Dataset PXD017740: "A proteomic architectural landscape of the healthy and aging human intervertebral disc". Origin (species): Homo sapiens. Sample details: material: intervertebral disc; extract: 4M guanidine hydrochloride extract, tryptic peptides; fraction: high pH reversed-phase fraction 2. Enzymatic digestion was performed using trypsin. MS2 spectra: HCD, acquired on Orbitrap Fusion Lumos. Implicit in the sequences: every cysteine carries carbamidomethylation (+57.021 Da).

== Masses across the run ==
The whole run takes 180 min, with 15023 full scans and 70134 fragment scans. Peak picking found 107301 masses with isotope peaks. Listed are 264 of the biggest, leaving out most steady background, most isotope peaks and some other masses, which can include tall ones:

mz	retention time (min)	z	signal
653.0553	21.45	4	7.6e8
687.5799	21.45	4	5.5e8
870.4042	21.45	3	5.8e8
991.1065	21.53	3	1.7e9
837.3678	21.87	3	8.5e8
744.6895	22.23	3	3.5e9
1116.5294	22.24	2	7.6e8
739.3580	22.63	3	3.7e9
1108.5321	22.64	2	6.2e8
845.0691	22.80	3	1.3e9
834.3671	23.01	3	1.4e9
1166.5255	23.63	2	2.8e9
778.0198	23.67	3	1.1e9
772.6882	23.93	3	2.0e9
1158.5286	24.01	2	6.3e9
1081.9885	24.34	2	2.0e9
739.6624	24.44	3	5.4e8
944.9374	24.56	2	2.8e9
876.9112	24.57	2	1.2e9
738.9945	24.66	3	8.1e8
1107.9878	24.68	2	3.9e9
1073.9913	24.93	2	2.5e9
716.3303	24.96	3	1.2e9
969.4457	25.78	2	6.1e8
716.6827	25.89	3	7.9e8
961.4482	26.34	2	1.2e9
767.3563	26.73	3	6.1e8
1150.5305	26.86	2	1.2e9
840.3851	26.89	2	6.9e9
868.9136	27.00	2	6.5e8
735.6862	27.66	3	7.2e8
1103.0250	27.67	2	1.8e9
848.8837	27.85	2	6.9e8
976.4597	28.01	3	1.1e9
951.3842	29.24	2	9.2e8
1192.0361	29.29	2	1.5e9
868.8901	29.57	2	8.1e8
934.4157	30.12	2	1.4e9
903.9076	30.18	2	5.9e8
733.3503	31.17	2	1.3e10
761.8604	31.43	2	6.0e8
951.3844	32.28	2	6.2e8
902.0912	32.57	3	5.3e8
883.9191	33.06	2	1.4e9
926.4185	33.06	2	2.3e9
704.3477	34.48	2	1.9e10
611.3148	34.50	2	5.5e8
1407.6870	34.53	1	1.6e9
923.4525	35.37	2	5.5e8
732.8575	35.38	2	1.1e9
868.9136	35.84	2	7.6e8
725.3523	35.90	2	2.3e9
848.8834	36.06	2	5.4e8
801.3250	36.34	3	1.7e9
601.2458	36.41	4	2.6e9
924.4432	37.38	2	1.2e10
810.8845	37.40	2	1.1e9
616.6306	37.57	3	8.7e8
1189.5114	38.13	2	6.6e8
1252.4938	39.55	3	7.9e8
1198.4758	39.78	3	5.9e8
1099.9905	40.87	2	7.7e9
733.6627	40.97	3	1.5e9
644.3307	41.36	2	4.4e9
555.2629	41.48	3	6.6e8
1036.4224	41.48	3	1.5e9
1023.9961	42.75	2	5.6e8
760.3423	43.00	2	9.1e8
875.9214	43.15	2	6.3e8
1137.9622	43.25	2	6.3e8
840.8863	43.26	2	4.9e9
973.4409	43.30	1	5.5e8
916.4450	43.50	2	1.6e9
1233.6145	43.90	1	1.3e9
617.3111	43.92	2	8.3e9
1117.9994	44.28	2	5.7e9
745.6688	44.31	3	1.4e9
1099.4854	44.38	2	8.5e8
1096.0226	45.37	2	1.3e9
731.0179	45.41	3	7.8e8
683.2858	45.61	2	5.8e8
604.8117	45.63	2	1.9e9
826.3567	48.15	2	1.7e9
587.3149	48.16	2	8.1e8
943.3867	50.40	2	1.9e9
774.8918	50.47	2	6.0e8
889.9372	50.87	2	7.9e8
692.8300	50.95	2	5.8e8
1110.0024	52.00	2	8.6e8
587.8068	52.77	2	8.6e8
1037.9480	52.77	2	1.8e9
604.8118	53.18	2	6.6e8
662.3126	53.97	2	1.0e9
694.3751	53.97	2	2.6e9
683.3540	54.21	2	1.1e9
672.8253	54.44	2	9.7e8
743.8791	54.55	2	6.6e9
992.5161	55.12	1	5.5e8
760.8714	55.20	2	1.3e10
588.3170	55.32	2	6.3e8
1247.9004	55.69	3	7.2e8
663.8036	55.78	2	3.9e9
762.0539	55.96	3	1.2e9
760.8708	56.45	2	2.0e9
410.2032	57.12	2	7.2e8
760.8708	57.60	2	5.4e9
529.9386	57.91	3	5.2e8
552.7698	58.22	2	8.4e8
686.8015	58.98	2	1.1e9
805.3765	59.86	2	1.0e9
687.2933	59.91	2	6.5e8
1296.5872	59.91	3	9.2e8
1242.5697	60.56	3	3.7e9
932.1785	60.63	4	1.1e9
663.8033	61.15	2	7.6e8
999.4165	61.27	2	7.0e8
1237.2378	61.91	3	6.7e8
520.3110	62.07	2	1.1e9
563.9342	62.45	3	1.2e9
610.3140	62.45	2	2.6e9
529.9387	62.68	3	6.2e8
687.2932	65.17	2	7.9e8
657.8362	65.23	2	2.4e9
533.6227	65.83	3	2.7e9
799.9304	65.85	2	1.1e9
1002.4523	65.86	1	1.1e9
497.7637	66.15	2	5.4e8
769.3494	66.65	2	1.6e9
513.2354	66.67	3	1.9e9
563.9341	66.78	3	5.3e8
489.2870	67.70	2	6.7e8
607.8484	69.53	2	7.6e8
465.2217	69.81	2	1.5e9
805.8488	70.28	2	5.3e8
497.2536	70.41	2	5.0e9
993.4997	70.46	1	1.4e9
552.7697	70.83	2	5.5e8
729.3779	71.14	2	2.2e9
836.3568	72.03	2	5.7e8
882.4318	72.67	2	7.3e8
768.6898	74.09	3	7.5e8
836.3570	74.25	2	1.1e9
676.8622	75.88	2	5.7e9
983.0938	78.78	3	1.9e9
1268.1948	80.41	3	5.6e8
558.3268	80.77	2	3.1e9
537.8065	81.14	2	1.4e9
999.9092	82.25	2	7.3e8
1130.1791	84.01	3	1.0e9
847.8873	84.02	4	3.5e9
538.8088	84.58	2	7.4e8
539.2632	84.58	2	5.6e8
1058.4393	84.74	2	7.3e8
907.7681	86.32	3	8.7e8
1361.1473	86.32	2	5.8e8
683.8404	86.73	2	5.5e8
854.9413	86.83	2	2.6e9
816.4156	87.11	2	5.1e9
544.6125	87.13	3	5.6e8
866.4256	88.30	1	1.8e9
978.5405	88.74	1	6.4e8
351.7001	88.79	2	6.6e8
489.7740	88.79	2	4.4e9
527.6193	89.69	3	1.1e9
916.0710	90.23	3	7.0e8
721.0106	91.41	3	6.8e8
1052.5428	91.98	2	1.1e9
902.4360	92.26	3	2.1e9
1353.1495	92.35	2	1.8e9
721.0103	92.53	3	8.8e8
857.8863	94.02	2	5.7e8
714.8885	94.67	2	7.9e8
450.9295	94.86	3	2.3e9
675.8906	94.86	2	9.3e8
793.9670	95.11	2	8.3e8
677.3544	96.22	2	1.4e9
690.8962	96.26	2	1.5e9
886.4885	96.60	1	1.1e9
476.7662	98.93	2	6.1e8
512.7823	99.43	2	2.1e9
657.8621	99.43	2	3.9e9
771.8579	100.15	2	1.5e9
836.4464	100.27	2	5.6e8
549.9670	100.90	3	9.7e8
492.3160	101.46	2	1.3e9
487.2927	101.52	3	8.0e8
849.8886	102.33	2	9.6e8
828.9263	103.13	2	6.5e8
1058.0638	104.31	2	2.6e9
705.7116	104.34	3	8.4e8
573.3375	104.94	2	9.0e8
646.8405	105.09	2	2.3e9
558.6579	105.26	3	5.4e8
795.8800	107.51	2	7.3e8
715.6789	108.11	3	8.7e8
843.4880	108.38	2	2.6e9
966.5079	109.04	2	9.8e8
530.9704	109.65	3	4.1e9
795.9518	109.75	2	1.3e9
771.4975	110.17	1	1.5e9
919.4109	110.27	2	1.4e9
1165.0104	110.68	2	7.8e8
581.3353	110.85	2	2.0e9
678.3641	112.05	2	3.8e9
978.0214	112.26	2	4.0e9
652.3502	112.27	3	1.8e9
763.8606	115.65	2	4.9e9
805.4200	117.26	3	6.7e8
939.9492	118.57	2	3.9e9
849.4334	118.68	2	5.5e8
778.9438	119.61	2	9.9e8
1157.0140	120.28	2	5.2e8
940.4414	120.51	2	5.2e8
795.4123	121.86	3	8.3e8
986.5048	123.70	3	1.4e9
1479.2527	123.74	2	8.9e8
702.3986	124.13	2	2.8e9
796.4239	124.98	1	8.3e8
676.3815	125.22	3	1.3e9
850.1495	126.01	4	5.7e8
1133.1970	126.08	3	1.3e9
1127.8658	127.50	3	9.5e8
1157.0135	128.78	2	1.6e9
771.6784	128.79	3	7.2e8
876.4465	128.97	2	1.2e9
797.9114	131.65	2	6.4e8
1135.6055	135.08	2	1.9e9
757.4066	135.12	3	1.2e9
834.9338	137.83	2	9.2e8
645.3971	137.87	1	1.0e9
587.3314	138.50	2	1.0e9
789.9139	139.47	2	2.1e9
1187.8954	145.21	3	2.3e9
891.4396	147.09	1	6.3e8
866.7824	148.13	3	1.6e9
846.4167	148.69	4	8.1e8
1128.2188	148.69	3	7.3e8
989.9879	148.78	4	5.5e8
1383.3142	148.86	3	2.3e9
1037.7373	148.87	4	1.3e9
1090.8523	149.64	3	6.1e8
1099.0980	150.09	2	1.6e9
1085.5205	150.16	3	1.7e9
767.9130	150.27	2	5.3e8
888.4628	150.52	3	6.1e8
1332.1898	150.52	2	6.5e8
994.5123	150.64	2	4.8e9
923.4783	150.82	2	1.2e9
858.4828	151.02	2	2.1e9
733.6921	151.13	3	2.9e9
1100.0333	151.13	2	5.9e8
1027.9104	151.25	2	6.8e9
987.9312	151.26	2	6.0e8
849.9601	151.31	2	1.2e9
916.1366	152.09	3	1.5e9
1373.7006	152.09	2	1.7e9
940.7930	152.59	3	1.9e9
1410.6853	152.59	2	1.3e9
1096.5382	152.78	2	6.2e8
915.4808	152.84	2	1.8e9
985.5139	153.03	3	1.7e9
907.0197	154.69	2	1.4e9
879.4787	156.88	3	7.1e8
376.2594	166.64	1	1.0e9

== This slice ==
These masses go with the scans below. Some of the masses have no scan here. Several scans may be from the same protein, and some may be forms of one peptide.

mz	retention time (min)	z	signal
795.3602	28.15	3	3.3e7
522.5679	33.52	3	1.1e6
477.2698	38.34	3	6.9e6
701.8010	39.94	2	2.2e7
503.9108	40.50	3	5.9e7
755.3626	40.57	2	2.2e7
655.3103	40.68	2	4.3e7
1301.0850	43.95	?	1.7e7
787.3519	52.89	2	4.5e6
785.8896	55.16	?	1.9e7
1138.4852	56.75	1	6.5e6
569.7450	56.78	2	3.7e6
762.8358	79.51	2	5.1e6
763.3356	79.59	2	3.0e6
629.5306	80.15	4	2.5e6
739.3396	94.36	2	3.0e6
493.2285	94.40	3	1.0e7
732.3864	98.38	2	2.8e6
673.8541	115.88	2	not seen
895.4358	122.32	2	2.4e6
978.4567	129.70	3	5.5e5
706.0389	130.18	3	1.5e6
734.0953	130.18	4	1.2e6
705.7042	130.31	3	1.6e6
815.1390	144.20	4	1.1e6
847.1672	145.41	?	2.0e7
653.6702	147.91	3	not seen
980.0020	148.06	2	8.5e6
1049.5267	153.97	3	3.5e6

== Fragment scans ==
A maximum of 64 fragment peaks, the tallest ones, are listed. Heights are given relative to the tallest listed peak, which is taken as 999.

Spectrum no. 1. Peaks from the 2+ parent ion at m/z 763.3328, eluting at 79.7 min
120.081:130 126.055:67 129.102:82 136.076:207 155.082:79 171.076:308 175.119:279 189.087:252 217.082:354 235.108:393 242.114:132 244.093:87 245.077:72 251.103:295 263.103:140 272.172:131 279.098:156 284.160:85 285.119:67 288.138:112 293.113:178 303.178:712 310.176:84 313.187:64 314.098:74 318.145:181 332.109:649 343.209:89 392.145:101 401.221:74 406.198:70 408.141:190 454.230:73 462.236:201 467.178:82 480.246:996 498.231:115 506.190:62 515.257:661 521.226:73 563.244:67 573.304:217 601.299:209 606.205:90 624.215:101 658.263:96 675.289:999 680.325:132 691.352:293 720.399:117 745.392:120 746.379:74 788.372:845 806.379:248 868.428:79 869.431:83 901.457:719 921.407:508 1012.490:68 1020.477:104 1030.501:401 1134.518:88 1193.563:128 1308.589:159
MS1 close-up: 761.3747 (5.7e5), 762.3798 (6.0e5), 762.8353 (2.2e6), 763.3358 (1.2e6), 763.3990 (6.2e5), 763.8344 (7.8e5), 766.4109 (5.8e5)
Ranked matches: {"DFENVDN(+0.98)SNFAPR": "98%"}
Fragment matches: 120.081 (F immonium); 175.119 (y1); 235.108 (a2); 263.103 (b2); 272.172 (y2); 343.209 (y3); 392.145 (b3); 506.190 (b4); 691.352 (y6); 788.372 (y7-18); 806.379 (y7); 921.407 (y8); 1020.477 (y9); 1134.518 (y10)

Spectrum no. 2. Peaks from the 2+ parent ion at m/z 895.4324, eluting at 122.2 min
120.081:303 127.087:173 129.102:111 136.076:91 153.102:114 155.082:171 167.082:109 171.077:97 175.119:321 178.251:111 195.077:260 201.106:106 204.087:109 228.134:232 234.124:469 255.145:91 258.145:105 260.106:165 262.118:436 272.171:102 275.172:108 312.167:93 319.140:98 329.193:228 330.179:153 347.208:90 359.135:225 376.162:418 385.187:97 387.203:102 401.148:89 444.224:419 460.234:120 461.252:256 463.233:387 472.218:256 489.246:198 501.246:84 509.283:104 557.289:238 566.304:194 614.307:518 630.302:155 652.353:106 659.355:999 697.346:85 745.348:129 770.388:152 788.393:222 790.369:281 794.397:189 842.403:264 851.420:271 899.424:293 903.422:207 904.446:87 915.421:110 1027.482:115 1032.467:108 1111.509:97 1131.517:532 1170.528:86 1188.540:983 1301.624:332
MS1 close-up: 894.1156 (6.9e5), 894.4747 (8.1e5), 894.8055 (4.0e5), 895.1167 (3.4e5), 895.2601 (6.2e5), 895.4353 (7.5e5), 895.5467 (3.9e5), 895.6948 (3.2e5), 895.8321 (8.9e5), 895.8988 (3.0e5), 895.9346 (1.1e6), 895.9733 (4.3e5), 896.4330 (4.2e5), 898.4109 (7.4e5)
Ranked matches: {"NFGGLLGPMDEPVGMQK": "99%"}
Fragment matches: 120.081 (F immonium); 127.087 (internal GP-28); 129.102 (y1-18); 155.082 (internal GP); 228.134 (internal GGL); 234.124 (a2); 258.145 (y2-17); 260.106 (internal MQ); 262.118 (b2); 275.172 (y2); 319.140 (b3); 359.135 (b4-17); 376.162 (b4); 401.148 (internal GPMD); 461.252 (a5); 463.233 (y4); 472.218 (b5-17); 489.246 (b5); 659.355 (b7); 770.388 (y7-18); 788.393 (y7); 903.422 (y8); 1131.517 (b11); 1170.528 (y11-18); 1188.540 (y11); 1301.624 (y12)

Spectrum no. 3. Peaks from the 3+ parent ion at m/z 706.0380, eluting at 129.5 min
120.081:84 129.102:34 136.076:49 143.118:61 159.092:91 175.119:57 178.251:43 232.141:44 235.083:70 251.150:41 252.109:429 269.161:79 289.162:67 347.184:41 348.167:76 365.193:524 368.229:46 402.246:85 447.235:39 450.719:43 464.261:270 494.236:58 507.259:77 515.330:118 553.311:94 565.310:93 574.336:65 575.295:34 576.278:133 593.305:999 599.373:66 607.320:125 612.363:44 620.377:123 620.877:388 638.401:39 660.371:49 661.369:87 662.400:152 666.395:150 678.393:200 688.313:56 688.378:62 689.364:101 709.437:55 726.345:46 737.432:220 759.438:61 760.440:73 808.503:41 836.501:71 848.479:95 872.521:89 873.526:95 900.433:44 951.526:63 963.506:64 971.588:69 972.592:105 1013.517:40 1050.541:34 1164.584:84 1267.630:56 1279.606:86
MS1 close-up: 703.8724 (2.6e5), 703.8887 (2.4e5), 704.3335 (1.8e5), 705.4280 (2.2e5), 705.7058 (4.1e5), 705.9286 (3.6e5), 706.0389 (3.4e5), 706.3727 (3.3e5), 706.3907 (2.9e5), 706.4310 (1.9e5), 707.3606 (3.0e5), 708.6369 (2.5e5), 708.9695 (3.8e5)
Ranked matches: {"RIPEGIAVDGGSDWFLLNR via the M+1 peak": "99%"}
Fragment matches: 120.081 (F immonium); 159.092 (W immonium); 175.119 (y1); 289.162 (y2); 402.246 (y3); 515.330 (y4); 553.311 (b5); 638.401 (a6); 662.400 (y5); 666.395 (b6); 709.437 (a7); 737.432 (b7); 808.503 (a8); 836.501 (b8); 848.479 (y6); 951.526 (b9); 963.506 (y7); 1050.541 (y8); 1164.584 (y10); 1267.630 (b13); 1279.606 (y11)

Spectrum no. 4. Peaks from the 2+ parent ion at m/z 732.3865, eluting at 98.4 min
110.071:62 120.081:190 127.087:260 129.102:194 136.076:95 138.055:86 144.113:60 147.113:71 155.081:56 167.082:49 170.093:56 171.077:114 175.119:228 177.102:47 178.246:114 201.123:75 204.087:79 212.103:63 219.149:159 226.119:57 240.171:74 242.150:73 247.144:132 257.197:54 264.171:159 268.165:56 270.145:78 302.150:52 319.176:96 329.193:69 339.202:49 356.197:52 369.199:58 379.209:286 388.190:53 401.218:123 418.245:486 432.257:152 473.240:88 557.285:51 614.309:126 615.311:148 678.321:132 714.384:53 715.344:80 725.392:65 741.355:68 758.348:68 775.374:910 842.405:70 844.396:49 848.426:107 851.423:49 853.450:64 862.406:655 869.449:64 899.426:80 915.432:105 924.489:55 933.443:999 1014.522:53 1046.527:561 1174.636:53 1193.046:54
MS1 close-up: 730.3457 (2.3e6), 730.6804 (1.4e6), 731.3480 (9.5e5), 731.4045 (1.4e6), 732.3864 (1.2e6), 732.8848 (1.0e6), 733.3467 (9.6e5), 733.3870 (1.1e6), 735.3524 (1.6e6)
Ranked matches: {"VFK(+43.01)IASPPSDFGR": "90%"}
Fragment matches: 120.081 (F immonium); 175.119 (y1); 219.149 (a2); 247.144 (b2); 319.176 (internal FK(+43.01)); 379.209 (y3); 388.190 (y7^2); 401.218 (b3-17); 418.245 (b3); 678.321 (y6); 758.348 (y7-17); 775.374 (y7); 844.396 (y8-18); 862.406 (y8); 915.432 (y9-18); 933.443 (y9); 1046.527 (y10)

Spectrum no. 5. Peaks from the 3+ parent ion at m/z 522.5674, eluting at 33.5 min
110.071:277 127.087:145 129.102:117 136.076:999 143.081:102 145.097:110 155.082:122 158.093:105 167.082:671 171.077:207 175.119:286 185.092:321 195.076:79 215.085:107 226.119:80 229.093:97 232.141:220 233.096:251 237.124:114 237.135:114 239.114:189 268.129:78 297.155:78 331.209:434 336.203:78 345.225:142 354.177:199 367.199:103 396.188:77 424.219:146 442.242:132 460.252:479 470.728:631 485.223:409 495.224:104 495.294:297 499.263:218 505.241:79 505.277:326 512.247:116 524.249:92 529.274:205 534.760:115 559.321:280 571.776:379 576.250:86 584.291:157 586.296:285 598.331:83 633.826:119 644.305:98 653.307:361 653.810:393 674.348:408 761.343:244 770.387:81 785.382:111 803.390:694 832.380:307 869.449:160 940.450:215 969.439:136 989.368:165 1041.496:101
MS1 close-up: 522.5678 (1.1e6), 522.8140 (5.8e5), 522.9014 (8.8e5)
Ranked matches: {"EMYTTHEDVEVGR": "99%"}
Fragment matches: 110.071 (H immonium); 136.076 (Y immonium); 158.093 (y1-17); 175.119 (y1); 232.141 (y2); 233.096 (a2); 239.114 (internal TH); 331.209 (y3); 442.242 (y4-18); 460.252 (y4); 470.728 (y8^2); 512.247 (y9-18^2); 559.321 (y5); 571.776 (y10^2); 644.305 (y11-18^2); 653.307 (y11^2); 653.810 (y11^2 isotope); 674.348 (y6); 785.382 (y7-18); 803.390 (y7); 940.450 (y8); 989.368 (b8-18); 1041.496 (y9)

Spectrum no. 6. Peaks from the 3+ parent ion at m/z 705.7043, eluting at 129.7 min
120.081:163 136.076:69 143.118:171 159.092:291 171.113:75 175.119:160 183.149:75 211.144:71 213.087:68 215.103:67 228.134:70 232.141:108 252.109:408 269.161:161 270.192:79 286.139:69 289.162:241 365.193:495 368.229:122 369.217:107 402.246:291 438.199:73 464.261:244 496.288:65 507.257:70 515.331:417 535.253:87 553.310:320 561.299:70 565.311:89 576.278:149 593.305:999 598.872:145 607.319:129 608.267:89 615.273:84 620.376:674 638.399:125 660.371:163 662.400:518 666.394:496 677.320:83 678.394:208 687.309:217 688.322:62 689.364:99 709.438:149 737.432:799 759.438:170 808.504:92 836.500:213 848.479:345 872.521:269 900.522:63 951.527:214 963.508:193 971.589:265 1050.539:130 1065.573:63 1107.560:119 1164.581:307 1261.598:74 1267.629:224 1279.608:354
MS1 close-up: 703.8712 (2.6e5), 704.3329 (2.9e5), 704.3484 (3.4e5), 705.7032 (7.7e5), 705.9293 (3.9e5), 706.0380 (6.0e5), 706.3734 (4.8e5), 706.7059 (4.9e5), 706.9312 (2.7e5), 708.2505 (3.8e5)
Ranked matches: {"RIPEGIAVDGGSDWFLLNR": "99%"}
Fragment matches: 120.081 (F immonium); 143.118 (internal GI-28); 159.092 (W immonium); 171.113 (internal GI); 175.119 (y1); 183.149 (internal IP-28); 211.144 (internal IP); 215.103 (internal VD); 228.134 (internal LN); 270.192 (b2); 286.139 (internal AVD); 289.162 (y2); 369.217 (b7^2); 402.246 (y3); 496.288 (b4); 515.331 (y4); 553.310 (b5); 638.399 (a6); 662.400 (y5); 666.394 (b6); 709.438 (a7); 737.432 (b7); 808.504 (a8); 836.500 (b8); 848.479 (y6); 951.527 (b9); 963.508 (y7); 1050.539 (y8); 1065.573 (b11); 1107.560 (y9); 1164.581 (y10); 1261.598 (y11-18); 1267.629 (b13); 1279.608 (y11)

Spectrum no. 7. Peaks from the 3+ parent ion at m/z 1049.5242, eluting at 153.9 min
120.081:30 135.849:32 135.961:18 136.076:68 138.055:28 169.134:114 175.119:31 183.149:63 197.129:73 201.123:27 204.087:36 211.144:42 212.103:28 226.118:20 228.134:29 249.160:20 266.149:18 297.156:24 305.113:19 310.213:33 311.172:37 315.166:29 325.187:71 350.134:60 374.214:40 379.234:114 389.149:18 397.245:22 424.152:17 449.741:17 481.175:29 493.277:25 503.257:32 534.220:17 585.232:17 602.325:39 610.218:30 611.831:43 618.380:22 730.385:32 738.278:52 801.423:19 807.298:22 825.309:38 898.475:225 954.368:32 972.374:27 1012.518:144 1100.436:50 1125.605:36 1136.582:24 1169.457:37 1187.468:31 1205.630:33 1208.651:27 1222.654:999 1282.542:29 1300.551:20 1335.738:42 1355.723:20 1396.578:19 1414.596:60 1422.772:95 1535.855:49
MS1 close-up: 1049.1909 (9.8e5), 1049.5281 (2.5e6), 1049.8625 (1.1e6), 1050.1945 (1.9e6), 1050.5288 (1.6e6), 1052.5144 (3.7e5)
Ranked matches: {"N(+0.98)AYMEQSFQSLNPVLSLPINPAQVEQAR via the M+1 peak": "90%"}
Fragment matches: 120.081 (F immonium); 136.076 (Y immonium); 169.134 (internal PV-28); 175.119 (y1); 183.149 (internal LP-28); 197.129 (internal PV); 201.123 (internal SL); 211.144 (internal LP); 212.103 (internal NP); 228.134 (internal LN); 297.156 (internal PAQ); 310.213 (internal PVL); 311.172 (internal NPV); 315.166 (internal SLN); 325.187 (internal LNP); 350.134 (b3); 374.214 (y3); 389.149 (internal MEQ); 397.245 (internal PVLS); 424.152 (internal YME); 449.741 (y8^2); 481.175 (b4); 493.277 (internal PINPA); 503.257 (y4); 602.325 (y5); 610.218 (b5); 611.831 (y11^2); 730.385 (y6); 738.278 (b6); 801.423 (y7); 807.298 (b7-18); 825.309 (b7); 898.475 (y8); 954.368 (b8-18); 972.374 (b8); 1012.518 (y9); 1100.436 (b9); 1125.605 (y10); 1169.457 (b10-18); 1187.468 (b10); 1205.630 (y11-17); 1222.654 (y11); 1282.542 (b11-18); 1300.551 (b11); 1335.738 (y12); 1396.578 (b12-18); 1414.596 (b12); 1422.772 (y13); 1535.855 (y14)

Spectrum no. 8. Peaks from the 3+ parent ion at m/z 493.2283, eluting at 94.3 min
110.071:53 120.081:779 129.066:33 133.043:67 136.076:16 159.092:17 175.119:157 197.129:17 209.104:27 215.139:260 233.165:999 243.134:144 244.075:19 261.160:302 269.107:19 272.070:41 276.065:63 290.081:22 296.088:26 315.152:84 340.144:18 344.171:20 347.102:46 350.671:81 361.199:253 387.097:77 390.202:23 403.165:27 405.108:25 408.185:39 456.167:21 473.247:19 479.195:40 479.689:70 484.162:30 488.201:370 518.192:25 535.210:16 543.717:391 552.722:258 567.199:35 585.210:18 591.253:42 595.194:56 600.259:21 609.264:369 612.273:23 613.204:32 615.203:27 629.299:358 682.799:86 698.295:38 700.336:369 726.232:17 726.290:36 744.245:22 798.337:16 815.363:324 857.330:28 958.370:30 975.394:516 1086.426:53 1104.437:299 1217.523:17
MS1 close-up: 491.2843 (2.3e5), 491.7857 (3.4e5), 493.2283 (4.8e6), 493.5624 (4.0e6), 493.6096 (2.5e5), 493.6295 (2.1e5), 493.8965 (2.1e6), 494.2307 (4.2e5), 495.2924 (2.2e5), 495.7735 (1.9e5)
Ranked matches: {"LFLECDAHMWR": "99%"}
Fragment matches: 110.071 (H immonium); 120.081 (F immonium); 133.043 (C(cam) immonium); 159.092 (W immonium); 175.119 (y1); 209.104 (internal AH); 215.139 (internal LE-28); 233.165 (a2); 243.134 (internal LE); 261.160 (b2); 269.107 (internal HM); 272.070 (internal EC-18); 276.065 (internal CD); 290.081 (internal EC); 315.152 (y4^2); 340.144 (internal AHM); 344.171 (y2-17); 347.102 (internal CDA); 350.671 (y5^2); 361.199 (y2); 387.097 (internal ECD-18); 390.202 (internal FLE); 403.165 (internal LEC); 405.108 (internal ECD); 408.185 (y6^2); 479.195 (y7-18^2); 479.689 (y7-17^2); 484.162 (internal CDAH); 488.201 (y7^2); 518.192 (internal LECD); 543.717 (y8-18^2); 552.722 (y8^2); 600.259 (y9-18^2); 609.264 (y9^2); 612.273 (y4-17); 629.299 (y4); 682.799 (y10^2); 700.336 (y5); 798.337 (y6-17); 815.363 (y6); 958.370 (y7-17); 975.394 (y7); 1086.426 (y8-18); 1104.437 (y8); 1217.523 (y9)

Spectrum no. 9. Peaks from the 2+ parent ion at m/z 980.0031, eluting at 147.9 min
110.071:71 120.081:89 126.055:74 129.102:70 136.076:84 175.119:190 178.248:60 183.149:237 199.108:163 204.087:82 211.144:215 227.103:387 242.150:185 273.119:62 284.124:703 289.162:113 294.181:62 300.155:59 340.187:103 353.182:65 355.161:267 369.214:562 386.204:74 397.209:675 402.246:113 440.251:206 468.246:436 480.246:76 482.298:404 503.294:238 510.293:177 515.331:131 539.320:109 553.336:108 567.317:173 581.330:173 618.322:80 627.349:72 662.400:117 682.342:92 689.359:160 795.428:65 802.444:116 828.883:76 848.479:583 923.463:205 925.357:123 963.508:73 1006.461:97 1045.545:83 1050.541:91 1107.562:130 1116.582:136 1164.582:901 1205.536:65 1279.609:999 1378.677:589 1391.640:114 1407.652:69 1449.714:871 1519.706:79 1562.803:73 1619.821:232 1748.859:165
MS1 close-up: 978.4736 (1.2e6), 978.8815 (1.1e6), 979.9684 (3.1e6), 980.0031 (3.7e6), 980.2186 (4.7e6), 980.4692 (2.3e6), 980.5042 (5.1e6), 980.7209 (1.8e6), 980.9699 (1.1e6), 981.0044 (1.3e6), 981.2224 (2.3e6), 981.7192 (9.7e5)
Against scan 6, this peptide measures about 156.10 Da lighter. Recurring here: scan 6's y4, y5, y6, y7, y8, y9, y10 and y11. Shifted by that mass: scan 6's b4 to 340.187 (b3 here), b5 to 397.209 (b4 here), b6 to 510.293 (b5 here), b7 to 581.330 (b6 here), b9 to 795.428 (b8 here).
Ranked matches: {"IPEGIAVDGGSDWFLLNR": "99%"}
Fragment matches: 120.081 (F immonium); 175.119 (y1); 183.149 (a2); 199.108 (internal PE-28); 211.144 (b2); 227.103 (internal PE); 242.150 (internal GIA); 284.124 (internal PEG); 289.162 (y2); 300.155 (internal EGI); 340.187 (b3); 369.214 (a4); 397.209 (b4); 402.246 (y3); 468.246 (internal PEGIA); 482.298 (a5); 510.293 (b5); 515.331 (y4); 553.336 (a6); 567.317 (internal PEGIAV); 581.330 (b6); 662.400 (y5); 795.428 (b8); 848.479 (y6); 923.463 (y17^2); 963.508 (y7); 1050.541 (y8); 1107.562 (y9); 1164.582 (y10); 1279.609 (y11); 1378.677 (y12); 1449.714 (y13); 1562.803 (y14); 1619.821 (y15); 1748.859 (y16)

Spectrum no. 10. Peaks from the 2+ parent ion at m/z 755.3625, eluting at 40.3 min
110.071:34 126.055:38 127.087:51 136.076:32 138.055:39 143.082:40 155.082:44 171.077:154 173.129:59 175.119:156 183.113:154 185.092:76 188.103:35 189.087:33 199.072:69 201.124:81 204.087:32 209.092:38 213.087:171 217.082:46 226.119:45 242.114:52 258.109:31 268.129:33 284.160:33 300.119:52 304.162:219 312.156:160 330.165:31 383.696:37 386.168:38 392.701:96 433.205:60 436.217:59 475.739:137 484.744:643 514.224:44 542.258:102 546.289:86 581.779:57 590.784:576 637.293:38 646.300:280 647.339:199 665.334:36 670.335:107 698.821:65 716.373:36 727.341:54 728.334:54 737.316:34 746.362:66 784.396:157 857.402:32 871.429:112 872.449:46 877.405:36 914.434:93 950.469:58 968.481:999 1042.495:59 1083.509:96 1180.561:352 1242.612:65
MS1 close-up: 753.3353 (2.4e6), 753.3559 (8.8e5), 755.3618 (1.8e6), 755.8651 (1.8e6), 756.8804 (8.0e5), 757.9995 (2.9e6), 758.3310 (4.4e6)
Ranked matches: {"LSEPDPSHTLEER": "99%"}
Fragment matches: 110.071 (H immonium); 173.129 (a2); 175.119 (y1); 183.113 (b2-18); 185.092 (internal PS); 189.087 (internal SE-28); 199.072 (internal SE-18); 201.124 (b2); 213.087 (internal PD); 217.082 (internal SE); 300.119 (internal DPS); 304.162 (y2); 312.156 (b3-18); 330.165 (b3); 383.696 (y6-18^2); 392.701 (y6^2); 433.205 (y3); 436.217 (y7^2); 475.739 (y8-18^2); 484.744 (y8^2); 542.258 (y9^2); 546.289 (y4); 581.779 (y10-18^2); 590.784 (y10^2); 646.300 (y11-18^2); 647.339 (y5); 698.821 (y12^2); 746.362 (p-18^2); 784.396 (y6); 871.429 (y7); 950.469 (y8-18); 968.481 (y8); 1083.509 (y9); 1180.561 (y10)

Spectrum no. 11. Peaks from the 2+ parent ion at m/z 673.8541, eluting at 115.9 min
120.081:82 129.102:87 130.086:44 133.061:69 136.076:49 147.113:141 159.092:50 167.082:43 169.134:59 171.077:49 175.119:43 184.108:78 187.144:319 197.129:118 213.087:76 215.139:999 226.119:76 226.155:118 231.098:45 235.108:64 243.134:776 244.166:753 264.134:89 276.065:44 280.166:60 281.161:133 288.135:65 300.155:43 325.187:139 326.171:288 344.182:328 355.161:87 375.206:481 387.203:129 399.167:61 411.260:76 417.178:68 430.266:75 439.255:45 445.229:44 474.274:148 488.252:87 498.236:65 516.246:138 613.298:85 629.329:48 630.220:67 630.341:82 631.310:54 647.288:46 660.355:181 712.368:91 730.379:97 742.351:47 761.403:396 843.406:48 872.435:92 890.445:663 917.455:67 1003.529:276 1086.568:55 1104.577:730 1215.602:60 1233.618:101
Ranked matches: {"LETLETWVMPK": "99%"}
Fragment matches: 129.102 (y1-18); 130.086 (y1-17); 147.113 (y1); 159.092 (W immonium); 213.087 (internal ET-18); 215.139 (a2); 226.155 (y2-18); 231.098 (internal ET); 243.134 (b2); 244.166 (y2); 288.135 (internal TW); 326.171 (b3-18); 344.182 (b3); 375.206 (y3); 387.203 (internal TWV); 399.167 (internal ETW-18); 417.178 (internal ETW); 439.255 (b4-18); 445.229 (internal TLET); 474.274 (y4); 516.246 (internal ETWV); 660.355 (y5); 761.403 (y6); 872.435 (y7-18); 890.445 (y7); 1003.529 (y8); 1086.568 (y9-18); 1104.577 (y9); 1215.602 (y10-18); 1233.618 (y10)

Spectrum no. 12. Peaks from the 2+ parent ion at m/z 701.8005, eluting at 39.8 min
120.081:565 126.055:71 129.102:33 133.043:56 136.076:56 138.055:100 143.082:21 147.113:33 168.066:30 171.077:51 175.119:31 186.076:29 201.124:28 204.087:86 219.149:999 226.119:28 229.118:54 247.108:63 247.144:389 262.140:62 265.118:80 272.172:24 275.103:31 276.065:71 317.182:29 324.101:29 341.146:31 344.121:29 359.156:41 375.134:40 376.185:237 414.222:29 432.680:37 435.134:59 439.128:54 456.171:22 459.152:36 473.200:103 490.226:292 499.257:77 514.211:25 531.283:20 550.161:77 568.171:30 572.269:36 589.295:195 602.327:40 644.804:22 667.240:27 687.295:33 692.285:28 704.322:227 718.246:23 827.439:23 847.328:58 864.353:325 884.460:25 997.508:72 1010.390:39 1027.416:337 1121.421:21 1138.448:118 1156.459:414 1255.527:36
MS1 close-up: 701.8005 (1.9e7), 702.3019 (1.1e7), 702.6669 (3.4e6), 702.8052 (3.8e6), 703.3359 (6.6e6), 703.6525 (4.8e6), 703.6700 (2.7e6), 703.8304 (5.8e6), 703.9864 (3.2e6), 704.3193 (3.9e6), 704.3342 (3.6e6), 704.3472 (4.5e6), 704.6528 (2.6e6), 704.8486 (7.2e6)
Ranked matches: {"FVEYCDVNNDK": "99%"}
Fragment matches: 120.081 (F immonium); 129.102 (y1-18); 133.043 (C(cam) immonium); 136.076 (Y immonium); 147.113 (y1); 201.124 (internal VE-28); 219.149 (a2); 229.118 (internal VE); 247.144 (b2); 262.140 (y2); 276.065 (internal CD); 324.101 (internal YC); 344.121 (internal NND); 359.156 (y3-17); 375.134 (internal CDV); 376.185 (b3); 432.680 (y7^2); 439.128 (internal YCD); 473.200 (y4-17); 490.226 (y4); 514.211 (y8^2); 568.171 (internal EYCD); 572.269 (y5-17); 589.295 (y5); 687.295 (y6-17); 704.322 (y6); 847.328 (y7-17); 864.353 (y7); 1010.390 (b8-17); 1027.416 (b8); 1138.448 (y9-18); 1156.459 (y9); 1255.527 (y10)

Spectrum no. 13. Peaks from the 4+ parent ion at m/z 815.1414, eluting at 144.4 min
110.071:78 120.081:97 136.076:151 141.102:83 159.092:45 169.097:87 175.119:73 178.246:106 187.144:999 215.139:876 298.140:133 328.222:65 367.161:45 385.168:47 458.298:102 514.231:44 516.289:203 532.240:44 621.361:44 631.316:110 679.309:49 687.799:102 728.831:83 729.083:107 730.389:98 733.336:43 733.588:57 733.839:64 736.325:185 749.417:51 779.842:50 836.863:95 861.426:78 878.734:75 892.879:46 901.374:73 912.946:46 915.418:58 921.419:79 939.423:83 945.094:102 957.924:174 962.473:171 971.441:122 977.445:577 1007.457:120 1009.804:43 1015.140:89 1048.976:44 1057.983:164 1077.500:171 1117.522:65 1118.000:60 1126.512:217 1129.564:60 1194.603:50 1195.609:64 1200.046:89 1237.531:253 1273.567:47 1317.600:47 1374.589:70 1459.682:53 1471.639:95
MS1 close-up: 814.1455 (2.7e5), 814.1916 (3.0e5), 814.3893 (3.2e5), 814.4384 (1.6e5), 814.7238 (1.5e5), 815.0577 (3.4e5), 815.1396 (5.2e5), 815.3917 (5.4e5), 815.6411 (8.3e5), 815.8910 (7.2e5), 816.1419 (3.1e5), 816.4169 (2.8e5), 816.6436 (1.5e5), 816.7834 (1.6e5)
Ranked matches: {"TLLPAESFFHTVLENSPHCDTMVDNNLR": "99%"}
Fragment matches: 110.071 (H immonium); 120.081 (F immonium); 141.102 (internal PA-28); 169.097 (internal PA); 175.119 (y1); 187.144 (a2); 215.139 (b2); 298.140 (internal PAE); 328.222 (b3); 516.289 (y4); 532.240 (internal PAESF); 631.316 (y5); 679.309 (internal PAESFF); 687.799 (y11^2); 730.389 (y6); 733.336 (y25^4); 733.588 (y25^4 isotope); 733.839 (y25^4 2nd isotope); 736.325 (y12^2); 779.842 (y13^2); 836.863 (y14^2); 861.426 (y7); 892.879 (y15-17^2); 921.419 (y23^3); 945.094 (y24^3); 957.924 (y16^2); 962.473 (y8); 977.445 (y25^3); 1007.457 (y17^2); 1015.140 (y26^3); 1048.976 (y18-18^2); 1057.983 (y18^2); 1077.500 (y9); 1118.000 (y19-17^2); 1126.512 (y19^2); 1200.046 (y20^2); 1237.531 (y10); 1374.589 (y11); 1471.639 (y12)

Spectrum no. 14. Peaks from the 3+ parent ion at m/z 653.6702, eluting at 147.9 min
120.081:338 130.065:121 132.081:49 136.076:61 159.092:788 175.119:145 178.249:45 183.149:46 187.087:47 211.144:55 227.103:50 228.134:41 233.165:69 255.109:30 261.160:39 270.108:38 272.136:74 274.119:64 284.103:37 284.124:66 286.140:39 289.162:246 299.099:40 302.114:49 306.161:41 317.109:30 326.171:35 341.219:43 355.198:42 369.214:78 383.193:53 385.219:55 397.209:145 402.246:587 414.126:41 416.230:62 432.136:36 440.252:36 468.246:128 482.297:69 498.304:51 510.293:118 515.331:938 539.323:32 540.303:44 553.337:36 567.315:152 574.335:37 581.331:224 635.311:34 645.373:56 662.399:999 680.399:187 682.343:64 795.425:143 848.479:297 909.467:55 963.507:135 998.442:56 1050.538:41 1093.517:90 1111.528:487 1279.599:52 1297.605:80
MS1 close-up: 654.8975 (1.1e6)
The same neutral mass as scan 9, in a different charge state and at about the same time. Shared peaks include scan 9's y2, y3, y4, y5, y6, y7, y8 and y11.
Ranked matches: {"IPEGIAVDGGSDWFLLNR": "99%"}
Fragment matches: 120.081 (F immonium); 159.092 (W immonium); 175.119 (y1); 183.149 (a2); 211.144 (b2); 227.103 (internal PE); 228.134 (internal LN); 233.165 (internal FL-28); 261.160 (internal FL); 272.136 (y2-17); 274.119 (internal DW-28); 284.124 (internal PEG); 286.140 (internal AVD); 289.162 (y2); 302.114 (internal DW); 317.109 (internal DGGS); 341.219 (internal LLN); 369.214 (a4); 385.219 (y3-17); 397.209 (b4); 402.246 (y3); 416.230 (y6-17^2); 468.246 (internal PEGIA); 482.297 (a5); 498.304 (y4-17); 510.293 (b5); 515.331 (y4); 553.337 (a6); 567.315 (internal PEGIAV); 581.331 (b6); 645.373 (y5-17); 662.399 (y5); 680.399 (b7); 795.425 (b8); 848.479 (y6); 909.467 (b10); 963.507 (y7); 1050.538 (y8); 1093.517 (b12-18); 1111.528 (b12); 1279.599 (y11); 1297.605 (b13)

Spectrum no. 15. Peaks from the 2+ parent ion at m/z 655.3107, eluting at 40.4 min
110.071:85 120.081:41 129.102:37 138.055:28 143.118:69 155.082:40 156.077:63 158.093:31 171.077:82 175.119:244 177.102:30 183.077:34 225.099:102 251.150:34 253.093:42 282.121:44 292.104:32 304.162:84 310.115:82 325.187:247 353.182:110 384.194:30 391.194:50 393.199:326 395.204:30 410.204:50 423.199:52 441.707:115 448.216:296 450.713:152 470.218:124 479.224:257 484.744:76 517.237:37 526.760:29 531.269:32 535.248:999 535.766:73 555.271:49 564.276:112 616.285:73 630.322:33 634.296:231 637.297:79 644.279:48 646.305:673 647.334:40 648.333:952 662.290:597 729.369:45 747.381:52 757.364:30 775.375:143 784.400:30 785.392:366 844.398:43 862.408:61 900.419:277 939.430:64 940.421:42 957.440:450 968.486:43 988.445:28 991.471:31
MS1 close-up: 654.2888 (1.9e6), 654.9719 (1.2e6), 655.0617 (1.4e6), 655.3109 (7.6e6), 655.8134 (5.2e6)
Ranked matches: {"EPDPSHTLEER": "25%", "DGERKSM(+15.99)SVER": "5%"}
The fragments do not clearly separate these candidates.
Fragment matches for the first candidate: 110.071 (H immonium); 158.093 (y1-17); 175.119 (y1); 304.162 (y2); 384.194 (y6-17^2); 484.744 (y8^2); 646.305 (p-18^2); 647.334 (y5); 784.400 (y6); 968.486 (y8); 988.445 (b9-18)

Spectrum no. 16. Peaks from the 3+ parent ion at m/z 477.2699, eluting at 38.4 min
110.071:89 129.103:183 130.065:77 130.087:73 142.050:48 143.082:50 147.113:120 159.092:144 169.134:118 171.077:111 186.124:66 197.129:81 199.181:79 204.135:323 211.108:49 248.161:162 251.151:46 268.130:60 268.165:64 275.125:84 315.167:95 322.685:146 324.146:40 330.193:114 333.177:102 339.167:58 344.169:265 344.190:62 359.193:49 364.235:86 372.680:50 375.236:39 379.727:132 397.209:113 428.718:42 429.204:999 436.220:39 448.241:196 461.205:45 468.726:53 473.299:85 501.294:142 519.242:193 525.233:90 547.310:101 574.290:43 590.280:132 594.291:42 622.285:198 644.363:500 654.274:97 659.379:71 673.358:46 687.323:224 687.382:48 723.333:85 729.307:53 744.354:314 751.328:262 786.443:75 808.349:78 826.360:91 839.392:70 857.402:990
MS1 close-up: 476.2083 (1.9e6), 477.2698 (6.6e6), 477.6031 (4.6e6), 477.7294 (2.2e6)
Ranked matches: {"ILHHWVPVAETK": "99%"}
Fragment matches: 110.071 (H immonium); 129.103 (y1-18); 130.087 (y1-17); 147.113 (y1); 159.092 (W immonium); 199.181 (a2); 248.161 (y2); 251.151 (b4^2); 268.165 (internal PVA); 322.685 (y6^2); 344.190 (b5^2); 359.193 (y3-18); 364.235 (b3); 397.209 (internal PVAE); 448.241 (y4); 461.205 (internal HHW); 473.299 (a4); 501.294 (b4); 547.310 (y5); 574.290 (internal LHHW); 644.363 (y6); 786.443 (b6)

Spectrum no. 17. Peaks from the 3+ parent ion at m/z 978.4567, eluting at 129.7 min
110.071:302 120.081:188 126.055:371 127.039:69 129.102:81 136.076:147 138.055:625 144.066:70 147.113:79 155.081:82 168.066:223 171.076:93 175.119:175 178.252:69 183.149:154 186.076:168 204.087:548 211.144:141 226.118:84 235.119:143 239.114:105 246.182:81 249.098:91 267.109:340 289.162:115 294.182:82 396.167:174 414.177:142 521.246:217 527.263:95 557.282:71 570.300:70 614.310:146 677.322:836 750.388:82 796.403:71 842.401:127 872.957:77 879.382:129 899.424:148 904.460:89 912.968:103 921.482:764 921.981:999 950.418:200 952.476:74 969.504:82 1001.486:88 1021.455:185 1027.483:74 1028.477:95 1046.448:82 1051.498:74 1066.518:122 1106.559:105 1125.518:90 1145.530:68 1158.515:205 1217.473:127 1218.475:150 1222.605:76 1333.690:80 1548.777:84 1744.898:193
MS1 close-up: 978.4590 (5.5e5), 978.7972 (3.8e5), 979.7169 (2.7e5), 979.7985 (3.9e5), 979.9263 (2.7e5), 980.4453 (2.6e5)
Ranked matches: {"HEFLTSVLDALSTDM(+15.99)VHAASDPSSSSGR": "90%"}
Fragment matches: 110.071 (H immonium); 120.081 (F immonium); 175.119 (y1); 239.114 (a2); 249.098 (b2-18); 267.109 (b2); 396.167 (b3-18); 414.177 (b3); 527.263 (b4); 557.282 (b10^2); 677.322 (y7); 796.403 (b7-18); 879.382 (y9); 950.418 (y10); 1021.455 (y11); 1158.515 (y12)

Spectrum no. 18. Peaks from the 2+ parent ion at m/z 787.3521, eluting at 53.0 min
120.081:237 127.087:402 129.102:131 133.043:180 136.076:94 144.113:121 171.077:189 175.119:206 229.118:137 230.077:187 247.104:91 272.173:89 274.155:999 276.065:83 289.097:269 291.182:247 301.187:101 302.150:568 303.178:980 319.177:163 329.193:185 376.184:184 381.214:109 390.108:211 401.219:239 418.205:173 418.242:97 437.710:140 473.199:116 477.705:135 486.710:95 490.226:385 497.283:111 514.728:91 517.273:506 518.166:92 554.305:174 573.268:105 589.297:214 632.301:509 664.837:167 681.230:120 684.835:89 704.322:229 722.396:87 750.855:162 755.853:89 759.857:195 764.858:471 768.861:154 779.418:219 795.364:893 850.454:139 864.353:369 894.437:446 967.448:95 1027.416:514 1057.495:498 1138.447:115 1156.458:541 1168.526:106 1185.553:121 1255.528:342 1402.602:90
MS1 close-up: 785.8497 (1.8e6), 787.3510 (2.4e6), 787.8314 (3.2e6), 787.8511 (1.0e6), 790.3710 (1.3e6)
Relative to scan 12, the neutral mass is about 171.10 Da heavier. Shared peaks include scan 12's y4, y5, y6, y7, y9 and y10. Shifted by that mass: scan 12's b2 to 418.242 (b3 here).
Ranked matches: {"K(+43.01)FVEYCDVNNDK": "90%"}
Fragment matches: 120.081 (F immonium); 129.102 (y1-18); 133.043 (C(cam) immonium); 136.076 (Y immonium); 144.113 (a1); 291.182 (a2); 302.150 (b2-17); 319.177 (b2); 376.184 (y3); 401.219 (b3-17); 418.242 (b3); 473.199 (y4-17); 490.226 (y4); 589.297 (y5); 704.322 (y6); 864.353 (y7); 1027.416 (y8); 1138.447 (y9-18); 1156.458 (y9); 1255.528 (y10); 1402.602 (y11)

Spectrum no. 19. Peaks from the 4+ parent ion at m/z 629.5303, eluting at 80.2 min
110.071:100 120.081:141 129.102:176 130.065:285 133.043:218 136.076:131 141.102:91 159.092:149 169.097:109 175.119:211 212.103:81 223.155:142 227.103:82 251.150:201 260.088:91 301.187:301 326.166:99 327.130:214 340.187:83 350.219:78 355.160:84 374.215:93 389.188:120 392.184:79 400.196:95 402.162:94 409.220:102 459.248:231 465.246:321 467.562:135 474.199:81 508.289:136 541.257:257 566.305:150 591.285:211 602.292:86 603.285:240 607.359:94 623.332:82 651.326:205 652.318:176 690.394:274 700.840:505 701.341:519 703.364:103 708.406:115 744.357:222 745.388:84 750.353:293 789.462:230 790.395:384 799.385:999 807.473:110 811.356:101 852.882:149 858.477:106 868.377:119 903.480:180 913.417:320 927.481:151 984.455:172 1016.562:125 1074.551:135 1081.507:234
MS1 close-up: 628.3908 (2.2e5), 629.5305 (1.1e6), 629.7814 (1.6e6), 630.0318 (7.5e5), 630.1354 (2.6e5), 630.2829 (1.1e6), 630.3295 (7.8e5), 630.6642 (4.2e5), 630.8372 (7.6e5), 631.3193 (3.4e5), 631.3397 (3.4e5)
Ranked matches: {"HIVDWCGCSPNDFKPQDFHR": "99%"}
Fragment matches: 110.071 (H immonium); 120.081 (F immonium); 133.043 (C(cam) immonium); 159.092 (W immonium); 175.119 (y1); 223.155 (a2); 251.150 (b2); 326.166 (b5^2); 327.130 (internal PND); 350.219 (b3); 400.196 (y6^2); 459.248 (y3); 465.246 (b4); 467.562 (y11^3); 474.199 (internal PNDF); 602.292 (internal PNDFK); 623.332 (a5); 651.326 (b5); 652.318 (y10^2); 700.840 (y11^2); 701.341 (y11^2 isotope); 744.357 (y12^2); 799.385 (y6); 811.356 (b6); 852.882 (y14^2); 868.377 (b7); 927.481 (y7); 1074.551 (y8)

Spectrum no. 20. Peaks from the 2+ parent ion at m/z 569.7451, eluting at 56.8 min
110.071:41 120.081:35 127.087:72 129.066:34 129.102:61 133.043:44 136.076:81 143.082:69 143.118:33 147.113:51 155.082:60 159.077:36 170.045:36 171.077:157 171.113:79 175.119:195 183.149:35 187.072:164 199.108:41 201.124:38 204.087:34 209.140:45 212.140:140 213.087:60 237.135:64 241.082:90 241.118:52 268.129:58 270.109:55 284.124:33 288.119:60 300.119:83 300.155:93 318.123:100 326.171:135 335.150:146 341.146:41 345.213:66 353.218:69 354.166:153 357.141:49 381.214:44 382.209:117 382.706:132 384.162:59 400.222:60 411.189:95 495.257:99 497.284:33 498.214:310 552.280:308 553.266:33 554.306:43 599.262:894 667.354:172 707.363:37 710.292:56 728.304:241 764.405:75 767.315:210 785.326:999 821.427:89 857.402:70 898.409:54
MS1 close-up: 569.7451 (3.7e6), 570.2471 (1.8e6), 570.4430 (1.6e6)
Ranked matches: {"(-17.03)-QEIGETYCR": "99%"}
Fragment matches: 133.043 (C(cam) immonium); 136.076 (Y immonium); 143.118 (internal IG-28); 159.077 (internal GE-28); 171.113 (internal IG); 175.119 (y1); 187.072 (internal GE); 213.087 (a2); 241.082 (b2); 270.109 (internal GET-18); 288.119 (internal GET); 300.155 (internal EIG); 318.123 (y2-17); 326.171 (a3); 335.150 (y2); 354.166 (b3); 384.162 (y6-18^2); 411.189 (b4); 498.214 (y3); 599.262 (y4); 710.292 (y5-18); 728.304 (y5); 767.315 (y6-18); 785.326 (y6); 898.409 (y7)

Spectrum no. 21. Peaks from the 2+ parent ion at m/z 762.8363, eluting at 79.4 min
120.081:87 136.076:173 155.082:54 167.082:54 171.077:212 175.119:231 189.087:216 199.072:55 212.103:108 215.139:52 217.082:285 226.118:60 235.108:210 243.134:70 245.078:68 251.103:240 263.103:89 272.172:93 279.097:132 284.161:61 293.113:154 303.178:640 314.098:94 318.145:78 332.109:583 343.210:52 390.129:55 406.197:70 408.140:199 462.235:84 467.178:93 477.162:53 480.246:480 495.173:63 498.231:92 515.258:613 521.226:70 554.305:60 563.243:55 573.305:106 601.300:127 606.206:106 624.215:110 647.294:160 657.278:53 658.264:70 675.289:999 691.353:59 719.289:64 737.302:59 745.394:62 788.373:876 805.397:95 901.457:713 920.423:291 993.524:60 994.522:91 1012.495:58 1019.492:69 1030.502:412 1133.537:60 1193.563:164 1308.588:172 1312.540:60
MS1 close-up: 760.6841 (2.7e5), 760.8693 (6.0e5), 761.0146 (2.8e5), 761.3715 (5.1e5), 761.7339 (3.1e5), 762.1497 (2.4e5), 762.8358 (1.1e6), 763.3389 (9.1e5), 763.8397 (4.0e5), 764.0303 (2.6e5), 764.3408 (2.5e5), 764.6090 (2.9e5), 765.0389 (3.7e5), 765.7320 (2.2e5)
Against scan 1, the neutral mass is about 0.99 Da lighter. Shared peaks include that scan's b2, y1, y2, y3 and y6. Shifted by that mass: scan 1's y7 to 805.397, y8 to 920.423, y9 to 1019.492, y10 to 1133.537.
Ranked matches: {"DFENVDNSNFAPR": "99%"}
Fragment matches: 120.081 (F immonium); 175.119 (y1); 235.108 (a2); 263.103 (b2); 272.172 (y2); 343.210 (y3); 691.353 (y6); 788.373 (y7-17); 805.397 (y7); 920.423 (y8); 1019.492 (y9); 1133.537 (y10)

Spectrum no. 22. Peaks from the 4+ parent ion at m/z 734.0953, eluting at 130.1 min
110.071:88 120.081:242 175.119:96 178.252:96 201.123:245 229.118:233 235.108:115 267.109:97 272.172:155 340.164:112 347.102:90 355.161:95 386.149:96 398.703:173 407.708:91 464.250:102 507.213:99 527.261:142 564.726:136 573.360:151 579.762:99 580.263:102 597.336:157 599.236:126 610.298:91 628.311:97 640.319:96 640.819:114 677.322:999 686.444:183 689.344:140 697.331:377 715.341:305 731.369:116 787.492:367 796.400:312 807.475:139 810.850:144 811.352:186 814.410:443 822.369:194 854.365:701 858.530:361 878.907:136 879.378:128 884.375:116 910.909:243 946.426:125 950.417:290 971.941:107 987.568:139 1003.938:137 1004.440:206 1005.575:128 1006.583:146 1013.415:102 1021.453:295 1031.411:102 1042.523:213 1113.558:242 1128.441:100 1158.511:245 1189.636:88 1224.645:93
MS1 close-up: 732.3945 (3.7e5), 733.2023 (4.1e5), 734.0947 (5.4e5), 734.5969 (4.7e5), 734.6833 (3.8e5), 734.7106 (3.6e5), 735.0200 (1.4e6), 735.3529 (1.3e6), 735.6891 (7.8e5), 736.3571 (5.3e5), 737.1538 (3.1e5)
The same neutral mass as scan 17, at another charge and at about the same time. Recurring here: that scan's b2, b4, y1, y7, y9, y10, y11 and y12.
Ranked matches: {"HEFLTSVLDALSTDM(+15.99)VHAASDPSSSSGR": "99%"}
Fragment matches: 110.071 (H immonium); 120.081 (F immonium); 175.119 (y1); 201.123 (internal LS); 229.118 (internal LD); 267.109 (b2); 398.703 (b7-18^2); 407.708 (b7^2); 464.250 (b8^2); 527.261 (b4); 579.762 (y12^2); 580.263 (y6); 610.298 (b5-18); 628.311 (b5); 677.322 (y7); 697.331 (b6-18); 715.341 (b6); 796.400 (b7-18); 810.850 (y16^2); 811.352 (y16^2 isotope); 814.410 (b7); 822.369 (y17-64^2); 854.365 (y17^2); 878.907 (y18-64^2); 879.378 (y9); 910.909 (y18^2); 946.426 (y19^2); 950.417 (y10); 971.941 (y20-64^2); 1003.938 (y20^2); 1004.440 (y20^2 isotope); 1021.453 (y11); 1042.523 (b9); 1113.558 (b10); 1158.511 (y12)

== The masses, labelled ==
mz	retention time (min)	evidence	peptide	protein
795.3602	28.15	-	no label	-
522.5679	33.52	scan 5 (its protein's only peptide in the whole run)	EMYTTHEDVEVGR	CHSY1 (or a close relative) (rests on one peptide)
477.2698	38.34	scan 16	ILHHWVPVAETK	XYLT1
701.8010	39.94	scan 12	FVEYCDVNNDK	SMOC2
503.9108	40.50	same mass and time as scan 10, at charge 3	LSEPDPSHTLEER	SMOC2
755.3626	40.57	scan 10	LSEPDPSHTLEER	SMOC2
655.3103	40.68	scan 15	EPDPSHTLEER (only a guess)	SMOC2 (or a close relative), if the peptide is right
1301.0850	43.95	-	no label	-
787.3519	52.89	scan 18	K(+43.01)FVEYCDVNNDK	SMOC2
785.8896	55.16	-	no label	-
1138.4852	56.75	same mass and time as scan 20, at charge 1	(-17.03)-QEIGETYCR	XYLT1
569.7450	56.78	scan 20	(-17.03)-QEIGETYCR	XYLT1
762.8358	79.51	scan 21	DFENVDNSNFAPR	XYLT1
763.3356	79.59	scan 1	DFENVDN(+0.98)SNFAPR	XYLT1
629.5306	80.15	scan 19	HIVDWCGCSPNDFKPQDFHR	XYLT1
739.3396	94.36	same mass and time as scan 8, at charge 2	LFLECDAHMWR	XYLT1
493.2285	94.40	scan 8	LFLECDAHMWR	XYLT1
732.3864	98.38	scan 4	VFK(+43.01)IASPPSDFGR	XYLT1
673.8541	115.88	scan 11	LETLETWVMPK	XYLT1
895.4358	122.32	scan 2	NFGGLLGPMDEPVGMQK	XYLT1
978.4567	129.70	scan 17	HEFLTSVLDALSTDM(+15.99)VHAASDPSSSSGR	SMOC2
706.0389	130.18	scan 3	RIPEGIAVDGGSDWFLLNR via the M+1 peak	XYLT1
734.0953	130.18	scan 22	HEFLTSVLDALSTDM(+15.99)VHAASDPSSSSGR	SMOC2
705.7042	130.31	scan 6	RIPEGIAVDGGSDWFLLNR	XYLT1
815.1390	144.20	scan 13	TLLPAESFFHTVLENSPHCDTMVDNNLR	XYLT1
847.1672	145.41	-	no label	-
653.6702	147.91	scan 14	IPEGIAVDGGSDWFLLNR	XYLT1
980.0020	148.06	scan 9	IPEGIAVDGGSDWFLLNR	XYLT1
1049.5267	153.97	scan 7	N(+0.98)AYMEQSFQSLNPVLSLPINPAQVEQAR via the M+1 peak	XYLT1

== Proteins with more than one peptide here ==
- Scans 1, 2, 3, 4, 6, 7, 8, 9, 11, 13, 14, 16, 19, 20 and 21: 12 peptides of Xylosyltransferase 1 (XYLT1, Q86Y38). These scans cover residues 159-171, 278-286, 467-477, 482-500, 524-551, 567-586, 712-722, 724-736, 755-771, 825-836 and 865-892 of its 959 residues.
- Scans 10, 12, 17, 18 and 22: 4 peptides of SPARC-related modular calcium-binding protein 2 (SMOC2, Q9H3U7). These scans cover residues 310-350 and 391-402 of its 446 residues. Scan 15 may belong here too.